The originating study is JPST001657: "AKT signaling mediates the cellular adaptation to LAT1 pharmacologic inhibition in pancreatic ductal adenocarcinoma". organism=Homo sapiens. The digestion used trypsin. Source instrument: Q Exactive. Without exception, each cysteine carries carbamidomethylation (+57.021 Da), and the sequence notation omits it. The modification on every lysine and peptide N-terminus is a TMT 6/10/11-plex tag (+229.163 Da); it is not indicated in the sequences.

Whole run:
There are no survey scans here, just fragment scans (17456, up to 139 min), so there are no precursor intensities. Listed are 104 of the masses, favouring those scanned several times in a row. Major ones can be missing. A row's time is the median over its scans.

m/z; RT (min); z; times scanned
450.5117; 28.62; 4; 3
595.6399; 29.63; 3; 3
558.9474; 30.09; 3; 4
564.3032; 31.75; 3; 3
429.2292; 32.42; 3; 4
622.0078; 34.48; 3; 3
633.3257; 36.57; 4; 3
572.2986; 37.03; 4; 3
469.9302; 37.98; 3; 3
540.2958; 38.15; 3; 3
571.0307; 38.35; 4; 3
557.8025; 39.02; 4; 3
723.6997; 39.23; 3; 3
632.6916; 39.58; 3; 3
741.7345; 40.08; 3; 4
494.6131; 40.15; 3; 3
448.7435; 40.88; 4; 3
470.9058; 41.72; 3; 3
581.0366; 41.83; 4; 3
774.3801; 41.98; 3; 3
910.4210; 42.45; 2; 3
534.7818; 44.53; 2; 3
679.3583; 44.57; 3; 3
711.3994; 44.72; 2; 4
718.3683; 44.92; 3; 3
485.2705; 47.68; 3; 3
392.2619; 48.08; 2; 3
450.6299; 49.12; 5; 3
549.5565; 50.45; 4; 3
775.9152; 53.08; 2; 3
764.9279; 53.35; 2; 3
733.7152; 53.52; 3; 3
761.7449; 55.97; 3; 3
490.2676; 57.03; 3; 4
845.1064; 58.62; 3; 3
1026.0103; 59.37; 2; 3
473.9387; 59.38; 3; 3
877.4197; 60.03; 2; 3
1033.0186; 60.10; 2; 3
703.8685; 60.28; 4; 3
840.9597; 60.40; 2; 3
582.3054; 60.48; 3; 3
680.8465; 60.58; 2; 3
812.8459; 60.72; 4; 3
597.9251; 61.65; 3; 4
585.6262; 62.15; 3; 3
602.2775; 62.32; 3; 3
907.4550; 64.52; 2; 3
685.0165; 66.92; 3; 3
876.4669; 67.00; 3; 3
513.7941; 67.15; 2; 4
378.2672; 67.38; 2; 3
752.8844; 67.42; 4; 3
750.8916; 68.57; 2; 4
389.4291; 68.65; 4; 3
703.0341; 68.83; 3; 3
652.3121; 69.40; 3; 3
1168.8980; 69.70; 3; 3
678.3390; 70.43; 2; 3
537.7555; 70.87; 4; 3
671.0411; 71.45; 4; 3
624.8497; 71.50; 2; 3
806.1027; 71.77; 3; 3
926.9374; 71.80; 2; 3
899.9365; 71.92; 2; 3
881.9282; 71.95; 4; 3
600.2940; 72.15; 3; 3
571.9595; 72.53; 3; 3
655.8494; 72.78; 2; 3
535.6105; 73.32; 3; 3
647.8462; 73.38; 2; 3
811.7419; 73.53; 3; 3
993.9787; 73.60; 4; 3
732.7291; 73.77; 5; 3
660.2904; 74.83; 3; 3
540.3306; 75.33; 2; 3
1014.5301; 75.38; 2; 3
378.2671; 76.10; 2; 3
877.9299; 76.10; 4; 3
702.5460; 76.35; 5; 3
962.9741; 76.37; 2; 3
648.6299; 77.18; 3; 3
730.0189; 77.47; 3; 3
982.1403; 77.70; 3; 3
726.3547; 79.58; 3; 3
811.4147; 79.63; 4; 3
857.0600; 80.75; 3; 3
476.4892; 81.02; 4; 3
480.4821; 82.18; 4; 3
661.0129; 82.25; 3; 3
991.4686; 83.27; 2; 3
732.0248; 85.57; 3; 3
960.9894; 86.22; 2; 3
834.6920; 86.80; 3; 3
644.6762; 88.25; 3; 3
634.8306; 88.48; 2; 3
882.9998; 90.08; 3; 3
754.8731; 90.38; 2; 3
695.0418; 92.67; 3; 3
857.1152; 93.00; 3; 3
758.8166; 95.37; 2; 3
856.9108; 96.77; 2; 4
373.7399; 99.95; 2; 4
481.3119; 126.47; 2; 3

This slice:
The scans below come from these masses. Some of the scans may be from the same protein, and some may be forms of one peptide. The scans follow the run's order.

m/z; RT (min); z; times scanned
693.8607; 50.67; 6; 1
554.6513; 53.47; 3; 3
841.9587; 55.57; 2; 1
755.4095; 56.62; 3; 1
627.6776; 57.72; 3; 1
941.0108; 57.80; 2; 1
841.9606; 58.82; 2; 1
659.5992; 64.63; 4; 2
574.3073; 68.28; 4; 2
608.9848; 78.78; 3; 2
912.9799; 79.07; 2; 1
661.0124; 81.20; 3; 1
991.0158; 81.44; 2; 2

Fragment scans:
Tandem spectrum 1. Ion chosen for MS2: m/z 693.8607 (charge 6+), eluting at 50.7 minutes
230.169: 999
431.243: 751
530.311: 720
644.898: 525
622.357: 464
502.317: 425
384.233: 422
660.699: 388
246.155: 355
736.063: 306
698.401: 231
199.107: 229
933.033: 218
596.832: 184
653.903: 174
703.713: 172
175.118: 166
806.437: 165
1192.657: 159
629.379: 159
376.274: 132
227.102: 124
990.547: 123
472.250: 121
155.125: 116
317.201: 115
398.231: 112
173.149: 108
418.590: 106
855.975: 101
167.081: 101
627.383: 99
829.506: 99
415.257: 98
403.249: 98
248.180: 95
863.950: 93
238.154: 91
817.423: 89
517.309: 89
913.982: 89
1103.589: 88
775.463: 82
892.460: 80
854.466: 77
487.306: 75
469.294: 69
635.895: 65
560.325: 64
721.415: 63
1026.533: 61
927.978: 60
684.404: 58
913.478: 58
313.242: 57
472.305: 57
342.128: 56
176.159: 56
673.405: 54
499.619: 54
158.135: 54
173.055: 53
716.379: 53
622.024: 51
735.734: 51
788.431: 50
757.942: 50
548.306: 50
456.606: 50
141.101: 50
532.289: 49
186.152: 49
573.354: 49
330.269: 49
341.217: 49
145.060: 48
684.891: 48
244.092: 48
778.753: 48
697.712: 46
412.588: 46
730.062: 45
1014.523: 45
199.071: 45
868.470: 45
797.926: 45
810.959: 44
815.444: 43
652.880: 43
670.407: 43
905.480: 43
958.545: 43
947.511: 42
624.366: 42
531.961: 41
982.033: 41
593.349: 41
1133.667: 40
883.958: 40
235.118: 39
Identified fragments: 145.06 internal-N[Deamidated]G-CO, 173.06 internal-N[Deamidated]G, 175.12 y1, 199.11 internal-PT, 227.10 internal-PE, 230.17 intact tag, 235.12 internal-PH, 244.09 internal-NE, 246.16 y2, 317.20 b1, 403.25 a2, 415.26 y5^2, 431.24 b2, 469.29 internal-EK-H2O, 472.25 y4, 472.31 internal-KN, 487.31 internal-EK, 502.32 a3, 517.31 y9^3, 530.31 b3, 548.31 y7^2, 560.33 y10^3, 573.35 internal-TKN, 593.35 y11^3, 596.83 y8^2, 622.36 y12^3, 624.37 internal-HEK, 627.38 b8-H3PO4^2, 629.38 b4, 670.41 internal-PTKN, 673.41 internal-SVEK, 684.40 b9-H3PO4^2, 698.40 b5-H3PO4, 716.38 internal-KNED, 721.42 internal-EKPH, 735.73 y15^3, 736.06 y15^3 M+1, 775.46 y9^2, 806.44 b11-H3PO4^2, 829.51 y5, 863.95 b12-H3PO4^2, 892.46 b13-H3PO4^2, 927.98 b14-H3PO4^2, 933.03 y12^2, 947.51 internal-PHEKPE, 958.55 y6, 1192.66 y8
Assignment: SNVVS[Phospho]PTKNEDN[Deamidated]GAPENSVEKPHEKPEAR isolated at M+1 [75%]; alternatively SNVVS[Phospho]PTKNEDNGAPEN[Deamidated]SVEKPHEKPEAR isolated at M+1 [15%]
Protein: La-related protein 4 (LARP4, Q71RC2)

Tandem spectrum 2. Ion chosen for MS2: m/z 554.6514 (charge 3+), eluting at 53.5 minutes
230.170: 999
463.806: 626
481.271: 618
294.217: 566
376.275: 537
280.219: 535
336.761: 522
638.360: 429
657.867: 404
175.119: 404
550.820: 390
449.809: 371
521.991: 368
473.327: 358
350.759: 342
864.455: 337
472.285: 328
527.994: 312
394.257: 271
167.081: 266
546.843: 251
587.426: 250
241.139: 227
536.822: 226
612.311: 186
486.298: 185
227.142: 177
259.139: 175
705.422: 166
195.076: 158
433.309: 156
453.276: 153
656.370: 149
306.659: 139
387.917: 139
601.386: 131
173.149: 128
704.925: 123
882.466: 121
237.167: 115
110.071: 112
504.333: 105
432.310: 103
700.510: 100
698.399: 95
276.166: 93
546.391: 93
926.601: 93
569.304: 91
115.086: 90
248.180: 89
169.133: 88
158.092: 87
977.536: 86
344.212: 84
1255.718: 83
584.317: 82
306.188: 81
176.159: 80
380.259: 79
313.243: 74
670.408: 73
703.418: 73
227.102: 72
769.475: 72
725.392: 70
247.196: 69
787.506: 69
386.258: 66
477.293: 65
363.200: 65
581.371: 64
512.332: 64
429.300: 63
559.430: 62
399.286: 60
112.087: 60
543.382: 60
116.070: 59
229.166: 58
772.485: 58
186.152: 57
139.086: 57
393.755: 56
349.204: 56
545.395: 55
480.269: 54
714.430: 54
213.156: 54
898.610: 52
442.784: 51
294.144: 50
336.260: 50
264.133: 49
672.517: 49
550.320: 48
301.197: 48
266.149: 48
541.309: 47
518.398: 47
Identified fragments: 112.09 Imm-R-NH3, 158.09 y1-NH3, 175.12 y1, 230.17 intact tag, 259.14 y2-NH3, 276.17 y2, 294.22 b1^2, 350.76 b2^2, 399.29 b3^2, 463.81 b4^2, 472.29 y4, 512.33 b5^2, 521.99 prec-H3PO4^3, 541.31 y5-H3PO4, 546.84 b6-H3PO4^2, 559.43 a1, 587.43 b1, 638.36 y6-H3PO4, 672.52 a2, 700.51 b2, 864.46 y8-H3PO4, 898.61 a4, 926.60 b4, 977.54 y9-H3PO4
Assignment: KIPEPS[Phospho]PVTR [99%]
Protein: Kinesin-like protein KIF21A (KIF21A, Q7Z4S6)

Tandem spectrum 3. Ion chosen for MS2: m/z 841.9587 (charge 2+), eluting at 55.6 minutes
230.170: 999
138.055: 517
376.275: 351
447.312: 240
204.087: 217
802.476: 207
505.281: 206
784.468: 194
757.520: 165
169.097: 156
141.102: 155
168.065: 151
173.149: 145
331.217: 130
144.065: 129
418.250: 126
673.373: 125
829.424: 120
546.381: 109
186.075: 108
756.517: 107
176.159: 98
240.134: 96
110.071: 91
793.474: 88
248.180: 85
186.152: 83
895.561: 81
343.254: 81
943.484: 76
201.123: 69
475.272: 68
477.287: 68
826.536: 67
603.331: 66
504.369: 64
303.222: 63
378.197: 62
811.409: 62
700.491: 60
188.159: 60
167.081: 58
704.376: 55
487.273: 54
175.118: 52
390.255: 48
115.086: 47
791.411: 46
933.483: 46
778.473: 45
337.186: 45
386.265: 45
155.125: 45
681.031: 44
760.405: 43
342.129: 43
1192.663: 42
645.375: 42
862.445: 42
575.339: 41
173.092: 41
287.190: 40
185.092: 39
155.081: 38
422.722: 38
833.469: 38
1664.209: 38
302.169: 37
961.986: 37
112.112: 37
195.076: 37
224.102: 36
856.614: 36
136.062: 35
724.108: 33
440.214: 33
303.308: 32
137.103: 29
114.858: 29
Identified fragments: 230.17 intact tag, 303.22 a1, 331.22 b1, 376.28 y1, 390.26 a2, 418.25 b2, 447.31 y2, 477.29 a3, 487.27 b3-H2O, 505.28 b3, 546.38 y3, 645.38 a5, 673.37 b5, 756.52 y5, 760.41 b6, 829.42 b7-H3PO4
Assignment: TSSPASS[Phospho]PLVAK [98%]
Protein: Ribosomal RNA processing protein 1 homolog B (RRP1B, Q14684)

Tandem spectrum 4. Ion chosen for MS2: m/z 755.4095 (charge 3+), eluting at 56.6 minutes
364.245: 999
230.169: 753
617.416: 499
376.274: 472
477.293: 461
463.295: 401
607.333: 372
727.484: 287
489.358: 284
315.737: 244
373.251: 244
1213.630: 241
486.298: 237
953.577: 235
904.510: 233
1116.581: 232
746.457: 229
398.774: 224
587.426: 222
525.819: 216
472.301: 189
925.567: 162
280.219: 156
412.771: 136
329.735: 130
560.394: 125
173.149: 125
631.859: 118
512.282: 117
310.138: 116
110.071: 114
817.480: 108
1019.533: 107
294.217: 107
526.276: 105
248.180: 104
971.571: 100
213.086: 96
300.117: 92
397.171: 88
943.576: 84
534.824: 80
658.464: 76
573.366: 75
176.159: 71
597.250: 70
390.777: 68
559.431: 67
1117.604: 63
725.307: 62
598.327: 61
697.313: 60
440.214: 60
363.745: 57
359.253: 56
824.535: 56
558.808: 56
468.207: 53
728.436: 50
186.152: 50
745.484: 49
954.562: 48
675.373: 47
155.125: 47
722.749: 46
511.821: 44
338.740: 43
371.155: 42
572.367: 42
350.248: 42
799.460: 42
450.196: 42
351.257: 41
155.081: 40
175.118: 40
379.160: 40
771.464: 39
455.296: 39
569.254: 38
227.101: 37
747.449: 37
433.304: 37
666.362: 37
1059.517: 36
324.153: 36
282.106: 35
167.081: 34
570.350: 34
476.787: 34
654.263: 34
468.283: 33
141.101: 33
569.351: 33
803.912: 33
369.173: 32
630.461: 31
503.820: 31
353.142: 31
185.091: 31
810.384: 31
Identified fragments: 185.09 internal-PD-CO, 213.09 internal-PD, 227.10 internal-PE, 230.17 intact tag, 282.11 internal-PDS-H2O, 294.22 b1^2, 300.12 internal-PDS, 310.14 internal-PPD, 324.15 internal-PEP, 329.74 b2^2, 364.25 b3-H3PO4^2, 371.16 internal-PDSA, 376.27 y1, 397.17 internal-PPDS, 412.77 b4-H3PO4^2, 468.21 internal-PPDSA, 477.29 b5-H3PO4^2, 489.36 y2, 525.82 b6-H3PO4^2, 526.28 b5^2, 558.81 y9^2, 559.43 a1, 560.39 y3, 587.43 b1, 597.25 internal-PPDSAE, 598.33 y10-H2O^2, 607.33 y10^2, 617.42 y4, 631.86 b8-H3PO4^2, 658.46 b2, 675.37 b9-H3PO4^2, 722.75 prec-H3PO4^3, 727.48 b3-H3PO4, 746.46 y5, 824.54 b4-H3PO4, 904.51 b4-H2O, 953.58 b5-H3PO4
Assignment: KAS[Phospho]PEPPDSAEGALK [99%]
Protein: Probable E3 ubiquitin-protein ligase IRF2BPL (IRF2BPL, Q9H1B7)

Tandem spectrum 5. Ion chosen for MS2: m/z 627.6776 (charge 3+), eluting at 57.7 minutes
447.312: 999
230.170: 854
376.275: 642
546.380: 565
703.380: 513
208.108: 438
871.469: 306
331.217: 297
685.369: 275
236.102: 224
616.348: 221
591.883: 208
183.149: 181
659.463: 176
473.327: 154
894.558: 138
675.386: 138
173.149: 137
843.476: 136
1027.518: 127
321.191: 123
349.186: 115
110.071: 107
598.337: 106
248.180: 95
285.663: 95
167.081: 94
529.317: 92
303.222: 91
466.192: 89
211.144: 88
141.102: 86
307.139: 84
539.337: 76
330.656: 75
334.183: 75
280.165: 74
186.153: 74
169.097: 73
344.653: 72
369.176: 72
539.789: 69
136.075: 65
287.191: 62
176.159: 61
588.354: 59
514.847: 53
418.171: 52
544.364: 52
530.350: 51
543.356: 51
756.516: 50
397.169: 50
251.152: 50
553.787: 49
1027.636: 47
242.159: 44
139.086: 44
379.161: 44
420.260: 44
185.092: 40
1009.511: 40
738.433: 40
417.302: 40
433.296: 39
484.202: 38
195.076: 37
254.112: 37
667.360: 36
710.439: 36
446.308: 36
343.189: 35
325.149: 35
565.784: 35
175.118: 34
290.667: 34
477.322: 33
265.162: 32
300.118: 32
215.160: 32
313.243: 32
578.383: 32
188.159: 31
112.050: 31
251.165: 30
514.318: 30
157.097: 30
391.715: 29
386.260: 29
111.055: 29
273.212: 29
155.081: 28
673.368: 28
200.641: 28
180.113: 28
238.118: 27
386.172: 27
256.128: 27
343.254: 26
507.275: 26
Relative to scan 3, this peptide measures about 198.11 Da heavier. Recurring here: scan 3's b1, y1, y2, y3 and y5. Moved by the same mass: scan 3's b2 to 616.35 (b4 here), b3 to 703.38 (b5 here), b5 to 871.47 (b7 here).
Identified fragments: 141.10 internal-PA-CO, 157.10 internal-SP-CO, 167.08 internal-SP-H2O, 169.10 internal-PA, 183.15 internal-PL-CO, 185.09 internal-SP, 211.14 internal-PL, 230.17 intact tag, 238.12 internal-SPA-H2O, 256.13 internal-SPA, 303.22 a1, 331.22 b1, 376.28 y1, 447.31 y2, 529.32 b3, 546.38 y3, 588.35 a4, 598.34 b4-H2O, 616.35 b4, 659.46 y4, 675.39 a5, 685.37 b5-H2O, 703.38 b5, 756.52 y5, 843.48 a7, 871.47 b7, 1027.52 b9-H3PO4
Assignment: TPTSSPASS[Phospho]PLVAK [75%]; alternatively TPTSSPAS[Phospho]SPLVAK [20%]
Protein: Ribosomal RNA processing protein 1 homolog B (RRP1B, Q14684)

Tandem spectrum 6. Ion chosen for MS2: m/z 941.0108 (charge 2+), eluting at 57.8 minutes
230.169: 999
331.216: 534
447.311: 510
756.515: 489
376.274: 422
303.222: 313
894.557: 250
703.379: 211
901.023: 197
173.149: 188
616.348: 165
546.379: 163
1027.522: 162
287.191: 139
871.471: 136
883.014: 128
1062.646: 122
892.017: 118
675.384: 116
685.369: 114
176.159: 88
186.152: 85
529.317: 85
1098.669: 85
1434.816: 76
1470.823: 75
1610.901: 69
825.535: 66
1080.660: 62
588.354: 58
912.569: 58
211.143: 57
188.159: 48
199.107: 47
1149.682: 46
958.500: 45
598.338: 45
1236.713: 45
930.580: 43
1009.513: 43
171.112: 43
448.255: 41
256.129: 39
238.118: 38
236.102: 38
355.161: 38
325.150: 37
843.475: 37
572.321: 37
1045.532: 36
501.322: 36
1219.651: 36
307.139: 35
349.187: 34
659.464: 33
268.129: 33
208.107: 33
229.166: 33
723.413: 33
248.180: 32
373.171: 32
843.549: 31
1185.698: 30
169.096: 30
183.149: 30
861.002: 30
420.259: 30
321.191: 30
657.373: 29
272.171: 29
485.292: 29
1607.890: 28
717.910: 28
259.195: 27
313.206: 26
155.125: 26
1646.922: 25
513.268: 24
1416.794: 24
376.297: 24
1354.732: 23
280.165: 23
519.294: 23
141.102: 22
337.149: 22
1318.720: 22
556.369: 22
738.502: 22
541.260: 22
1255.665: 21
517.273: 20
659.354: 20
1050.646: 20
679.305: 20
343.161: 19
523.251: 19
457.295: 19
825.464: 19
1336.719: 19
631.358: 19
Compared with scan 3, the neutral mass is about 198.10 Da heavier. The peaks in common include that scan's b1, y1, y2, y3 and y5. Moved by the same mass: that scan's b2 to 616.35 (b4 here), b3 to 703.38 (b5 here), b5 to 871.47 (b7 here), b6 to 958.50 (b8 here).
Identified fragments: 141.10 internal-PA-CO, 169.10 internal-PA, 171.11 internal-VA, 183.15 internal-PL-CO, 199.11 internal-PT, 211.14 internal-PL, 230.17 intact tag, 238.12 internal-SPA-H2O, 256.13 internal-SPA, 303.22 a1, 331.22 b1, 343.16 internal-SSPA, 373.17 internal-PTSS, 376.27 y1, 447.31 y2, 501.32 a3, 529.32 b3, 541.26 internal-PTSSPA, 546.38 y3, 588.35 a4, 598.34 b4-H2O, 616.35 b4, 659.46 y4, 675.38 a5, 685.37 b5-H2O, 703.38 b5, 756.52 y5, 825.54 y6-H3PO4, 843.48 a7, 871.47 b7, 892.02 prec-H3PO4^2, 912.57 y7-H3PO4, 958.50 b8, 1027.52 b9-H3PO4, 1080.66 y9-H3PO4, 1336.72 b12-H3PO4
Assignment: TPTSSPASS[Phospho]PLVAK [98%]
Protein: Ribosomal RNA processing protein 1 homolog B (RRP1B, Q14684)

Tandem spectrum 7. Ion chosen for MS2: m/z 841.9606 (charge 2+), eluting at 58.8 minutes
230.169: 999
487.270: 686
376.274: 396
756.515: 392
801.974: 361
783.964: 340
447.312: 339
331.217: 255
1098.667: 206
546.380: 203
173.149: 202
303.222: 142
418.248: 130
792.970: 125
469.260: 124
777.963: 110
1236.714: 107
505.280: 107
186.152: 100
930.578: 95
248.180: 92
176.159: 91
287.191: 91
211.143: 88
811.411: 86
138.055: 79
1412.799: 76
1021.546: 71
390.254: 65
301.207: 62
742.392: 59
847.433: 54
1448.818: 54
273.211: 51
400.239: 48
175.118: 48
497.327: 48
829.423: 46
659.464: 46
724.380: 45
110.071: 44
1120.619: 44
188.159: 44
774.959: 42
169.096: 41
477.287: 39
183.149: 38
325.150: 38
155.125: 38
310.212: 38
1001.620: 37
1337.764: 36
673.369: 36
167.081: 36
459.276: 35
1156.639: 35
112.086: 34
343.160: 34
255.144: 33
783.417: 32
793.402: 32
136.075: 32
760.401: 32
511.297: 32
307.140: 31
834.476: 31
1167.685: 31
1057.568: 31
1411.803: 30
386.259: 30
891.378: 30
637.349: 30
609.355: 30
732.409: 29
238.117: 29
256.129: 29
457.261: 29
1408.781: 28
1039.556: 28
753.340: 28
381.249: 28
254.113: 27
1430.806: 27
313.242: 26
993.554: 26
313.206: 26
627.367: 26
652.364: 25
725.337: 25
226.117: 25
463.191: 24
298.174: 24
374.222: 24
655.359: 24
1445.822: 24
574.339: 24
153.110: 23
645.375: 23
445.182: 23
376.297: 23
The same precursor as scan 3, but 3 min later. A modification may sit on another residue here, which would move the fragments between the two sites. The peaks in common include scan 3's b1, b2, y1, y2, y3 and y5.
Identified fragments: 230.17 intact tag, 238.12 internal-PAS-H2O, 256.13 internal-PAS, 298.17 internal-SPL, 303.22 a1, 310.21 internal-PLV, 331.22 b1, 343.16 internal-PASS, 376.27 y1, 381.25 internal-PLVA, 390.25 a2, 400.24 b2-H2O, 418.25 b2, 447.31 y2, 487.27 b3-H3PO4, 546.38 y3, 655.36 b5-H3PO4, 659.46 y4, 725.34 a5, 742.39 b6-H3PO4, 753.34 b5, 756.52 y5, 792.97 prec-H3PO4^2, 829.42 b7-H3PO4, 930.58 y7, 1001.62 y8, 1039.56 b9-H3PO4, 1098.67 y9, 1167.69 y10-H3PO4
Assignment: TSS[Phospho]PASSPLVAK [98%]
Protein: Ribosomal RNA processing protein 1 homolog B (RRP1B, Q14684)

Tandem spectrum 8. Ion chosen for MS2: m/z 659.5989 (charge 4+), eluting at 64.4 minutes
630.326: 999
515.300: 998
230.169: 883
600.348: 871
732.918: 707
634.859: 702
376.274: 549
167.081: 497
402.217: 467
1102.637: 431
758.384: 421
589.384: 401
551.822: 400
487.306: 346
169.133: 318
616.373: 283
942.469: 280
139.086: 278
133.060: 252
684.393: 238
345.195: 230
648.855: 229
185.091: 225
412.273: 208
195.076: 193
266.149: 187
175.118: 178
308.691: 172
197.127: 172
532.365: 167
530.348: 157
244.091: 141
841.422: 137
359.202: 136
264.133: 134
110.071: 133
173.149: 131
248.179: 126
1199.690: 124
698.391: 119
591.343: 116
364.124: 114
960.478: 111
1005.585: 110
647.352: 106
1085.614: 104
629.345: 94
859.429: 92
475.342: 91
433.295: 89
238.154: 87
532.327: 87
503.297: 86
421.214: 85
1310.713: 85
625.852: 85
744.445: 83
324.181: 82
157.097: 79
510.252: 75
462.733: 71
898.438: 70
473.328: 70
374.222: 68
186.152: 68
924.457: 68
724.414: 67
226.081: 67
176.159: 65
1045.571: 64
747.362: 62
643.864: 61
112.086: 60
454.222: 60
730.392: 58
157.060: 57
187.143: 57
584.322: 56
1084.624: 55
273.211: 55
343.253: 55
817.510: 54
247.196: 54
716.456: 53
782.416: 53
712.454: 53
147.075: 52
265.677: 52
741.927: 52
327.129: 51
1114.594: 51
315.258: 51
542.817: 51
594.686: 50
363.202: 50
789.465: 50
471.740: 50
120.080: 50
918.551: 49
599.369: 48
Identified fragments: 112.09 Imm-R-NH3, 157.10 internal-SP-CO, 167.08 internal-SP-H2O, 169.13 internal-PV-CO, 175.12 y1, 185.09 internal-SP, 197.13 internal-PV, 230.17 intact tag, 244.09 internal-N[Deamidated]Q, 345.20 b1, 359.20 y3, 374.22 a2, 402.22 b2, 487.31 a3, 503.30 y7^2, 515.30 b3, 542.82 y8-H2O^2, 551.82 y8^2, 591.34 y9-H2O^2, 600.35 y9^2, 630.33 b4, 634.86 y10-H2O^2, 643.86 y10^2, 684.39 y11-H2O^2, 716.46 y4, 730.39 a5, 732.92 y12-H2O^2, 741.93 y12^2, 744.45 internal-PSTTK, 758.38 b5, 789.47 y13-H2O^2, 817.51 y5, 841.42 b6-H3PO4, 918.55 y6, 942.47 b7-H3PO4, 1005.59 y7, 1084.62 y8-H2O, 1085.61 y8-NH3, 1102.64 y8, 1199.69 y9
Assignment: DGLN[Deamidated]QT[Phospho]TIPVSPPSTTKPSR [85%]; alternatively none of these [15%]
Protein: La-related protein 4 (LARP4, Q71RC2)

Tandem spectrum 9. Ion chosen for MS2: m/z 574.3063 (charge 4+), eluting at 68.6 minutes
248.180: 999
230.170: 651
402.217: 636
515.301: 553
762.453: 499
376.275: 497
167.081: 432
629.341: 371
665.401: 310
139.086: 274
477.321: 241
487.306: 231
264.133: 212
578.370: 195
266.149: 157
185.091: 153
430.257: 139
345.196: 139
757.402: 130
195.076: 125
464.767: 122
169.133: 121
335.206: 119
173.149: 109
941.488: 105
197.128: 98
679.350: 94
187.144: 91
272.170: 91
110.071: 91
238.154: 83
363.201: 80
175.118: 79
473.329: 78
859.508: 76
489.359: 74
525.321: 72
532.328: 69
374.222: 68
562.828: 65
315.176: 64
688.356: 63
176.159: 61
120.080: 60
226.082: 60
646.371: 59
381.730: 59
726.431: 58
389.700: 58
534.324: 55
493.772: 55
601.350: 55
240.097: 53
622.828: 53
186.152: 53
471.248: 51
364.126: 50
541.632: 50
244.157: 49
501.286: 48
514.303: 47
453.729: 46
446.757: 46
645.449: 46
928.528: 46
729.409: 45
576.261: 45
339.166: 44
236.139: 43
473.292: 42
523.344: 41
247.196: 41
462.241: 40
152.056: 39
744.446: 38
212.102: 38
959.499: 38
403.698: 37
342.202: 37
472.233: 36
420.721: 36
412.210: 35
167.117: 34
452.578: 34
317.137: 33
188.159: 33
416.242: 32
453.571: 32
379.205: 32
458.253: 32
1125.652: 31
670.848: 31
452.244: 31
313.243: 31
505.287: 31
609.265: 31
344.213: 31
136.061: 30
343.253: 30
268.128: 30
Compared with scan 8, this peptide measures about 341.17 Da lighter. Shared peaks include scan 8's b1, b2 and b3.
Identified fragments: 167.08 internal-PS-H2O, 169.13 internal-PV-CO, 185.09 internal-PS, 197.13 internal-PV, 230.17 intact tag, 345.20 b1, 364.13 internal-PVS[Phospho], 374.22 a2, 376.28 y1, 381.73 y5^2, 402.22 b2, 430.26 y6^2, 464.77 y7-H3PO4^2, 477.32 y2, 487.31 a3, 514.30 y8-H3PO4^2, 515.30 b3, 562.83 y9-H3PO4^2, 578.37 y3, 601.35 a4, 629.34 b4, 665.40 y4, 729.41 a5, 744.45 y5-H2O, 757.40 b5, 762.45 y5, 859.51 y6, 928.53 y7-H3PO4, 941.49 b7-H2O, 959.50 b7
Assignment: DGLNQTTIPVS[Phospho]PPSTTK [98%]
Protein: La-related protein 4 (LARP4, Q71RC2)

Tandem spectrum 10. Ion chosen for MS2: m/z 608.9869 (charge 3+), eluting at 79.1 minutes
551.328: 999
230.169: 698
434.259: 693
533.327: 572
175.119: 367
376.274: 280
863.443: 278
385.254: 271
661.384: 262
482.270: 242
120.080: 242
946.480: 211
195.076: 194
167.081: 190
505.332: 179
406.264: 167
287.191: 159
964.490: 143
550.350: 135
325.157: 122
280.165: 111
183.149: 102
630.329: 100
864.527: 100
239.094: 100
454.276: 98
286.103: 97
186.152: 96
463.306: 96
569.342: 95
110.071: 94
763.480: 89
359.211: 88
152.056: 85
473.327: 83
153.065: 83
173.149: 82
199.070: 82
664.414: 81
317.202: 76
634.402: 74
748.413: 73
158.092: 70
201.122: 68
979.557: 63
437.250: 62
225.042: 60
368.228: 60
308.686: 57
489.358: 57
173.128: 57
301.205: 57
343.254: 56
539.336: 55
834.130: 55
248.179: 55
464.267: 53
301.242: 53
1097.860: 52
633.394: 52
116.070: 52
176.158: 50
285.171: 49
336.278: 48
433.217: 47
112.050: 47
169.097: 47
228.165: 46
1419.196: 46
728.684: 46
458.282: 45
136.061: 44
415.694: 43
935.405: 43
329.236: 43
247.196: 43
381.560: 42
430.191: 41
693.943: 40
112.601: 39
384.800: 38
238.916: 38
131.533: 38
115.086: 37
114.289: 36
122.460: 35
Identified fragments: 120.08 Imm-F, 158.09 y1-NH3, 173.13 internal-TV-CO, 175.12 y1, 201.12 internal-TV, 230.17 intact tag, 287.19 b1, 325.16 y5^2, 368.23 y3-NH3, 385.25 y3, 406.26 a2, 430.19 internal-VQSD, 434.26 b2, 454.28 y4-H3PO4, 505.33 a3, 533.33 b3, 551.33 y5-H3PO4, 633.39 a4, 661.38 b4, 664.41 y6-H3PO4, 748.41 b5, 763.48 y7-H3PO4, 863.44 b6, 864.53 y8-H3PO4, 946.48 b7-H2O, 964.49 b7, 979.56 y9-H3PO4
Assignment: GFVQSDTVLPS[Phospho]PIR [99%]
Protein: Palmitoyltransferase ZDHHC18 (ZDHHC18, Q9NUE0)

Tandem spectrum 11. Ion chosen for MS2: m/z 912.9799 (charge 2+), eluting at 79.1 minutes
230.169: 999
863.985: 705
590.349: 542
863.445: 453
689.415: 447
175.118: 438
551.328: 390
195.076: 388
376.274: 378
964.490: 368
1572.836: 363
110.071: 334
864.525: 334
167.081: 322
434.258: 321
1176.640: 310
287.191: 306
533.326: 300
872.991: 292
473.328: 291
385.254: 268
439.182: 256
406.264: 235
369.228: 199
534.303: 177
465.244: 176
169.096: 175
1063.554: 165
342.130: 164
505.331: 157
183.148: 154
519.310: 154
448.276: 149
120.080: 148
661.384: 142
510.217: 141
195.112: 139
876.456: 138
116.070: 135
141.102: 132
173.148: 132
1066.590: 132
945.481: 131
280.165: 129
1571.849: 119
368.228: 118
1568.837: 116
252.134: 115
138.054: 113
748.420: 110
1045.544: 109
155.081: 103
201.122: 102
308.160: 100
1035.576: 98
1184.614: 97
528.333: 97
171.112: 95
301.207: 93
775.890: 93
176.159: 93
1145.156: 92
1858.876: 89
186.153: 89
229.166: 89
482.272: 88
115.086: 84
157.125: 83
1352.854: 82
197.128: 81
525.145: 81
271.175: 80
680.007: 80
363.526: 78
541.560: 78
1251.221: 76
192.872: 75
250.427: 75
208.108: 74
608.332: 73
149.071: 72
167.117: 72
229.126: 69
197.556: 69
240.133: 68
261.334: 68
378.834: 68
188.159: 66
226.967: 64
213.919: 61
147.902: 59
Same neutral mass as scan 10, in a different charge state and at about the same time. Shared peaks include scan 10's b2, b3, b4, b5, b6, b7, y1 and y3.
Identified fragments: 120.08 Imm-F, 175.12 y1, 230.17 intact tag, 271.18 y2-NH3, 287.19 b1, 368.23 y3-NH3, 385.25 y3, 406.26 a2, 434.26 b2, 505.33 a3, 533.33 b3, 551.33 y5-H3PO4, 661.38 b4, 748.42 b5, 863.45 b6, 863.99 prec-H3PO4^2, 864.53 y8-H3PO4, 945.48 y8-NH3, 964.49 b7, 1045.54 b8-H2O, 1063.55 b8, 1066.59 y10-H3PO4, 1176.64 b9
Assignment: GFVQSDTVLPS[Phospho]PIR [99%]
Protein: Palmitoyltransferase ZDHHC18 (ZDHHC18, Q9NUE0)

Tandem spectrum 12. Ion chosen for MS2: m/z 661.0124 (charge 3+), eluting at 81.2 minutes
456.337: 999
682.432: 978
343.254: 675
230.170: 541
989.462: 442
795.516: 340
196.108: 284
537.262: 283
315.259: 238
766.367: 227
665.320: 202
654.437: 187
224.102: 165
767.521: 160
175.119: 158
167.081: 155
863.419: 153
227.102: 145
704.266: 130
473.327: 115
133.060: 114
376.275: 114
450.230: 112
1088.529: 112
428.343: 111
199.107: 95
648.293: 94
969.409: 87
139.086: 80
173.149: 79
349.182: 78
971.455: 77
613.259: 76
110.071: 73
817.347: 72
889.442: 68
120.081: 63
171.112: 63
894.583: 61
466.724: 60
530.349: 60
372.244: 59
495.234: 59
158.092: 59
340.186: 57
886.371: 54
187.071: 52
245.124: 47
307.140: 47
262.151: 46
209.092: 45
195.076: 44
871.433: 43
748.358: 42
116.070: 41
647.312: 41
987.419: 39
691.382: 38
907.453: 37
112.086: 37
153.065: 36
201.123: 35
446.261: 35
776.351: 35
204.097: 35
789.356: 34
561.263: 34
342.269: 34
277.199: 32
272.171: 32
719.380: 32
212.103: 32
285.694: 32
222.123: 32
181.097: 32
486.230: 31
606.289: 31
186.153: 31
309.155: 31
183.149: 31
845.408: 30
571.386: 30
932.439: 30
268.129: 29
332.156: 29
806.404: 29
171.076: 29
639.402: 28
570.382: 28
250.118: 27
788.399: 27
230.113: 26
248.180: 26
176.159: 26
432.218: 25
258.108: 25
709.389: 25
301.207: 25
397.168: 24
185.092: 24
Identified fragments: 112.09 Imm-R-NH3, 158.09 y1-NH3, 171.11 internal-PT-CO, 175.12 y1, 181.10 internal-PT-H2O, 199.11 internal-PT, 209.09 internal-PE-H2O, 212.10 internal-TQ-H2O, 227.10 internal-PE, 230.11 internal-TQ, 230.17 intact tag, 245.12 y2-NH3, 262.15 y2, 315.26 a1, 332.16 y3-NH3, 340.19 internal-IPE, 343.25 b1, 349.18 y3, 428.34 a2, 432.22 y8^2, 450.23 y4, 456.34 b2, 466.72 y9-H3PO4^2, 495.23 y10-H3PO4^2, 537.26 y5, 647.31 y6-H2O, 648.29 y6-NH3, 654.44 a4, 665.32 y6, 682.43 b4, 748.36 y7-H2O, 766.37 y7, 767.52 a5, 795.52 b5, 845.41 y8-H2O, 863.42 y8, 894.58 b6, 932.44 y9-H3PO4, 989.46 y10-H3PO4, 1088.53 y11-H3PO4
Assignment: IIPELVGS[Phospho]PTQSTSSR [99%]
Protein: Bromodomain and WD repeat-containing protein 1 (BRWD1, Q9NSI6)

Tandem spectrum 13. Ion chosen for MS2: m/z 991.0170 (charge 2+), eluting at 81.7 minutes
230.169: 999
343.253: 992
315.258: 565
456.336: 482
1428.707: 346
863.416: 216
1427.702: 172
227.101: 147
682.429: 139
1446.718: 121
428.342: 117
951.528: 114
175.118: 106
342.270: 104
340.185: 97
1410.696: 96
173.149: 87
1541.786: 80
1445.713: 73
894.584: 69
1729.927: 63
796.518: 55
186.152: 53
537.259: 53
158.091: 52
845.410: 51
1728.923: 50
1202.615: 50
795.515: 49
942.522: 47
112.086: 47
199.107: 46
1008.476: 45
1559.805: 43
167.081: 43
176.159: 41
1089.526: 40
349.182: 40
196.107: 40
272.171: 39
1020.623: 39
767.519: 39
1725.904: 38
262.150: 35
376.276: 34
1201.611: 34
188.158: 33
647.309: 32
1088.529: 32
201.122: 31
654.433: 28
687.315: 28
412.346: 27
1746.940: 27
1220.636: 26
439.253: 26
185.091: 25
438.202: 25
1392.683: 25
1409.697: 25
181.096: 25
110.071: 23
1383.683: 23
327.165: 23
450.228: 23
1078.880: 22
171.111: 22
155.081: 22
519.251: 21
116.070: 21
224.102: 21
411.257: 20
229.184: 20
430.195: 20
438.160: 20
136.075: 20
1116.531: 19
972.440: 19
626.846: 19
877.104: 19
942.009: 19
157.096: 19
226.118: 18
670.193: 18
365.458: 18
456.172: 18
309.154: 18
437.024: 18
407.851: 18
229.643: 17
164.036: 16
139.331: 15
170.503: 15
Same neutral mass as scan 12, at another charge. Shared peaks include that scan's b5, b6, y1, y2, y3, y4, y5 and y8.
Identified fragments: 112.09 Imm-R-NH3, 157.10 internal-VG, 158.09 y1-NH3, 171.11 internal-PT-CO, 175.12 y1, 181.10 internal-PT-H2O, 199.11 internal-PT, 227.10 internal-PE, 230.17 intact tag, 262.15 y2, 309.15 internal-PTQ-H2O, 315.26 a1, 327.17 internal-PTQ, 340.19 internal-IPE, 343.25 b1, 349.18 y3, 428.34 a2, 439.25 internal-PELV, 450.23 y4, 456.34 b2, 519.25 y5-H2O, 537.26 y5, 647.31 y6-H2O, 654.43 a4, 682.43 b4, 767.52 a5, 795.52 b5, 845.41 y8-H2O, 863.42 y8, 894.58 b6, 1020.62 b8-H3PO4, 1088.53 y11-H3PO4, 1089.53 y11-H3PO4 M+1, 1201.61 y12-H3PO4, 1202.62 y12-H3PO4 M+1, 1427.70 y14-H3PO4
Assignment: IIPELVGS[Phospho]PTQSTSSR [99%]
Protein: Bromodomain and WD repeat-containing protein 1 (BRWD1, Q9NSI6)

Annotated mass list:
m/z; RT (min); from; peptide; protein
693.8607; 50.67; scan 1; SNVVS[Phospho]PTKNEDN[Deamidated]GAPENSVEKPHEKPEAR isolated at M+1 (uncertain); LARP4
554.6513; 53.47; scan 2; KIPEPS[Phospho]PVTR; KIF21A
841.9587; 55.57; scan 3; TSSPASS[Phospho]PLVAK; RRP1B
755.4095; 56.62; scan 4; KAS[Phospho]PEPPDSAEGALK; IRF2BPL
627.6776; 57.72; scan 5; TPTSSPASS[Phospho]PLVAK (site uncertain); RRP1B
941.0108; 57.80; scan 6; TPTSSPASS[Phospho]PLVAK; RRP1B
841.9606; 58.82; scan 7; TSS[Phospho]PASSPLVAK; RRP1B
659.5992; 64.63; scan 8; DGLN[Deamidated]QT[Phospho]TIPVSPPSTTKPSR; LARP4
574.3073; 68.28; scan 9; DGLNQTTIPVS[Phospho]PPSTTK; LARP4
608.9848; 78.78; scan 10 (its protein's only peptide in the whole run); GFVQSDTVLPS[Phospho]PIR; ZDHHC18 (rests on one peptide)
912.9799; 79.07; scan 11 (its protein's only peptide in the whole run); GFVQSDTVLPS[Phospho]PIR; ZDHHC18 (rests on one peptide)
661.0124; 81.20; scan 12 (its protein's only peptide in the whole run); IIPELVGS[Phospho]PTQSTSSR; BRWD1 (rests on one peptide)
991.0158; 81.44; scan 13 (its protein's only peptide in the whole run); IIPELVGS[Phospho]PTQSTSSR; BRWD1 (rests on one peptide)

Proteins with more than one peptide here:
- Scans 1, 8 and 9: 3 peptides of La-related protein 4 (LARP4, Q71RC2). These scans cover residues 573-592 and 643-671 of its 724 residues.
- Scans 3, 5, 6 and 7: 2 peptides of Ribosomal RNA processing protein 1 homolog B (RRP1B, Q14684). These scans cover residues 728-741 of its 758 residues.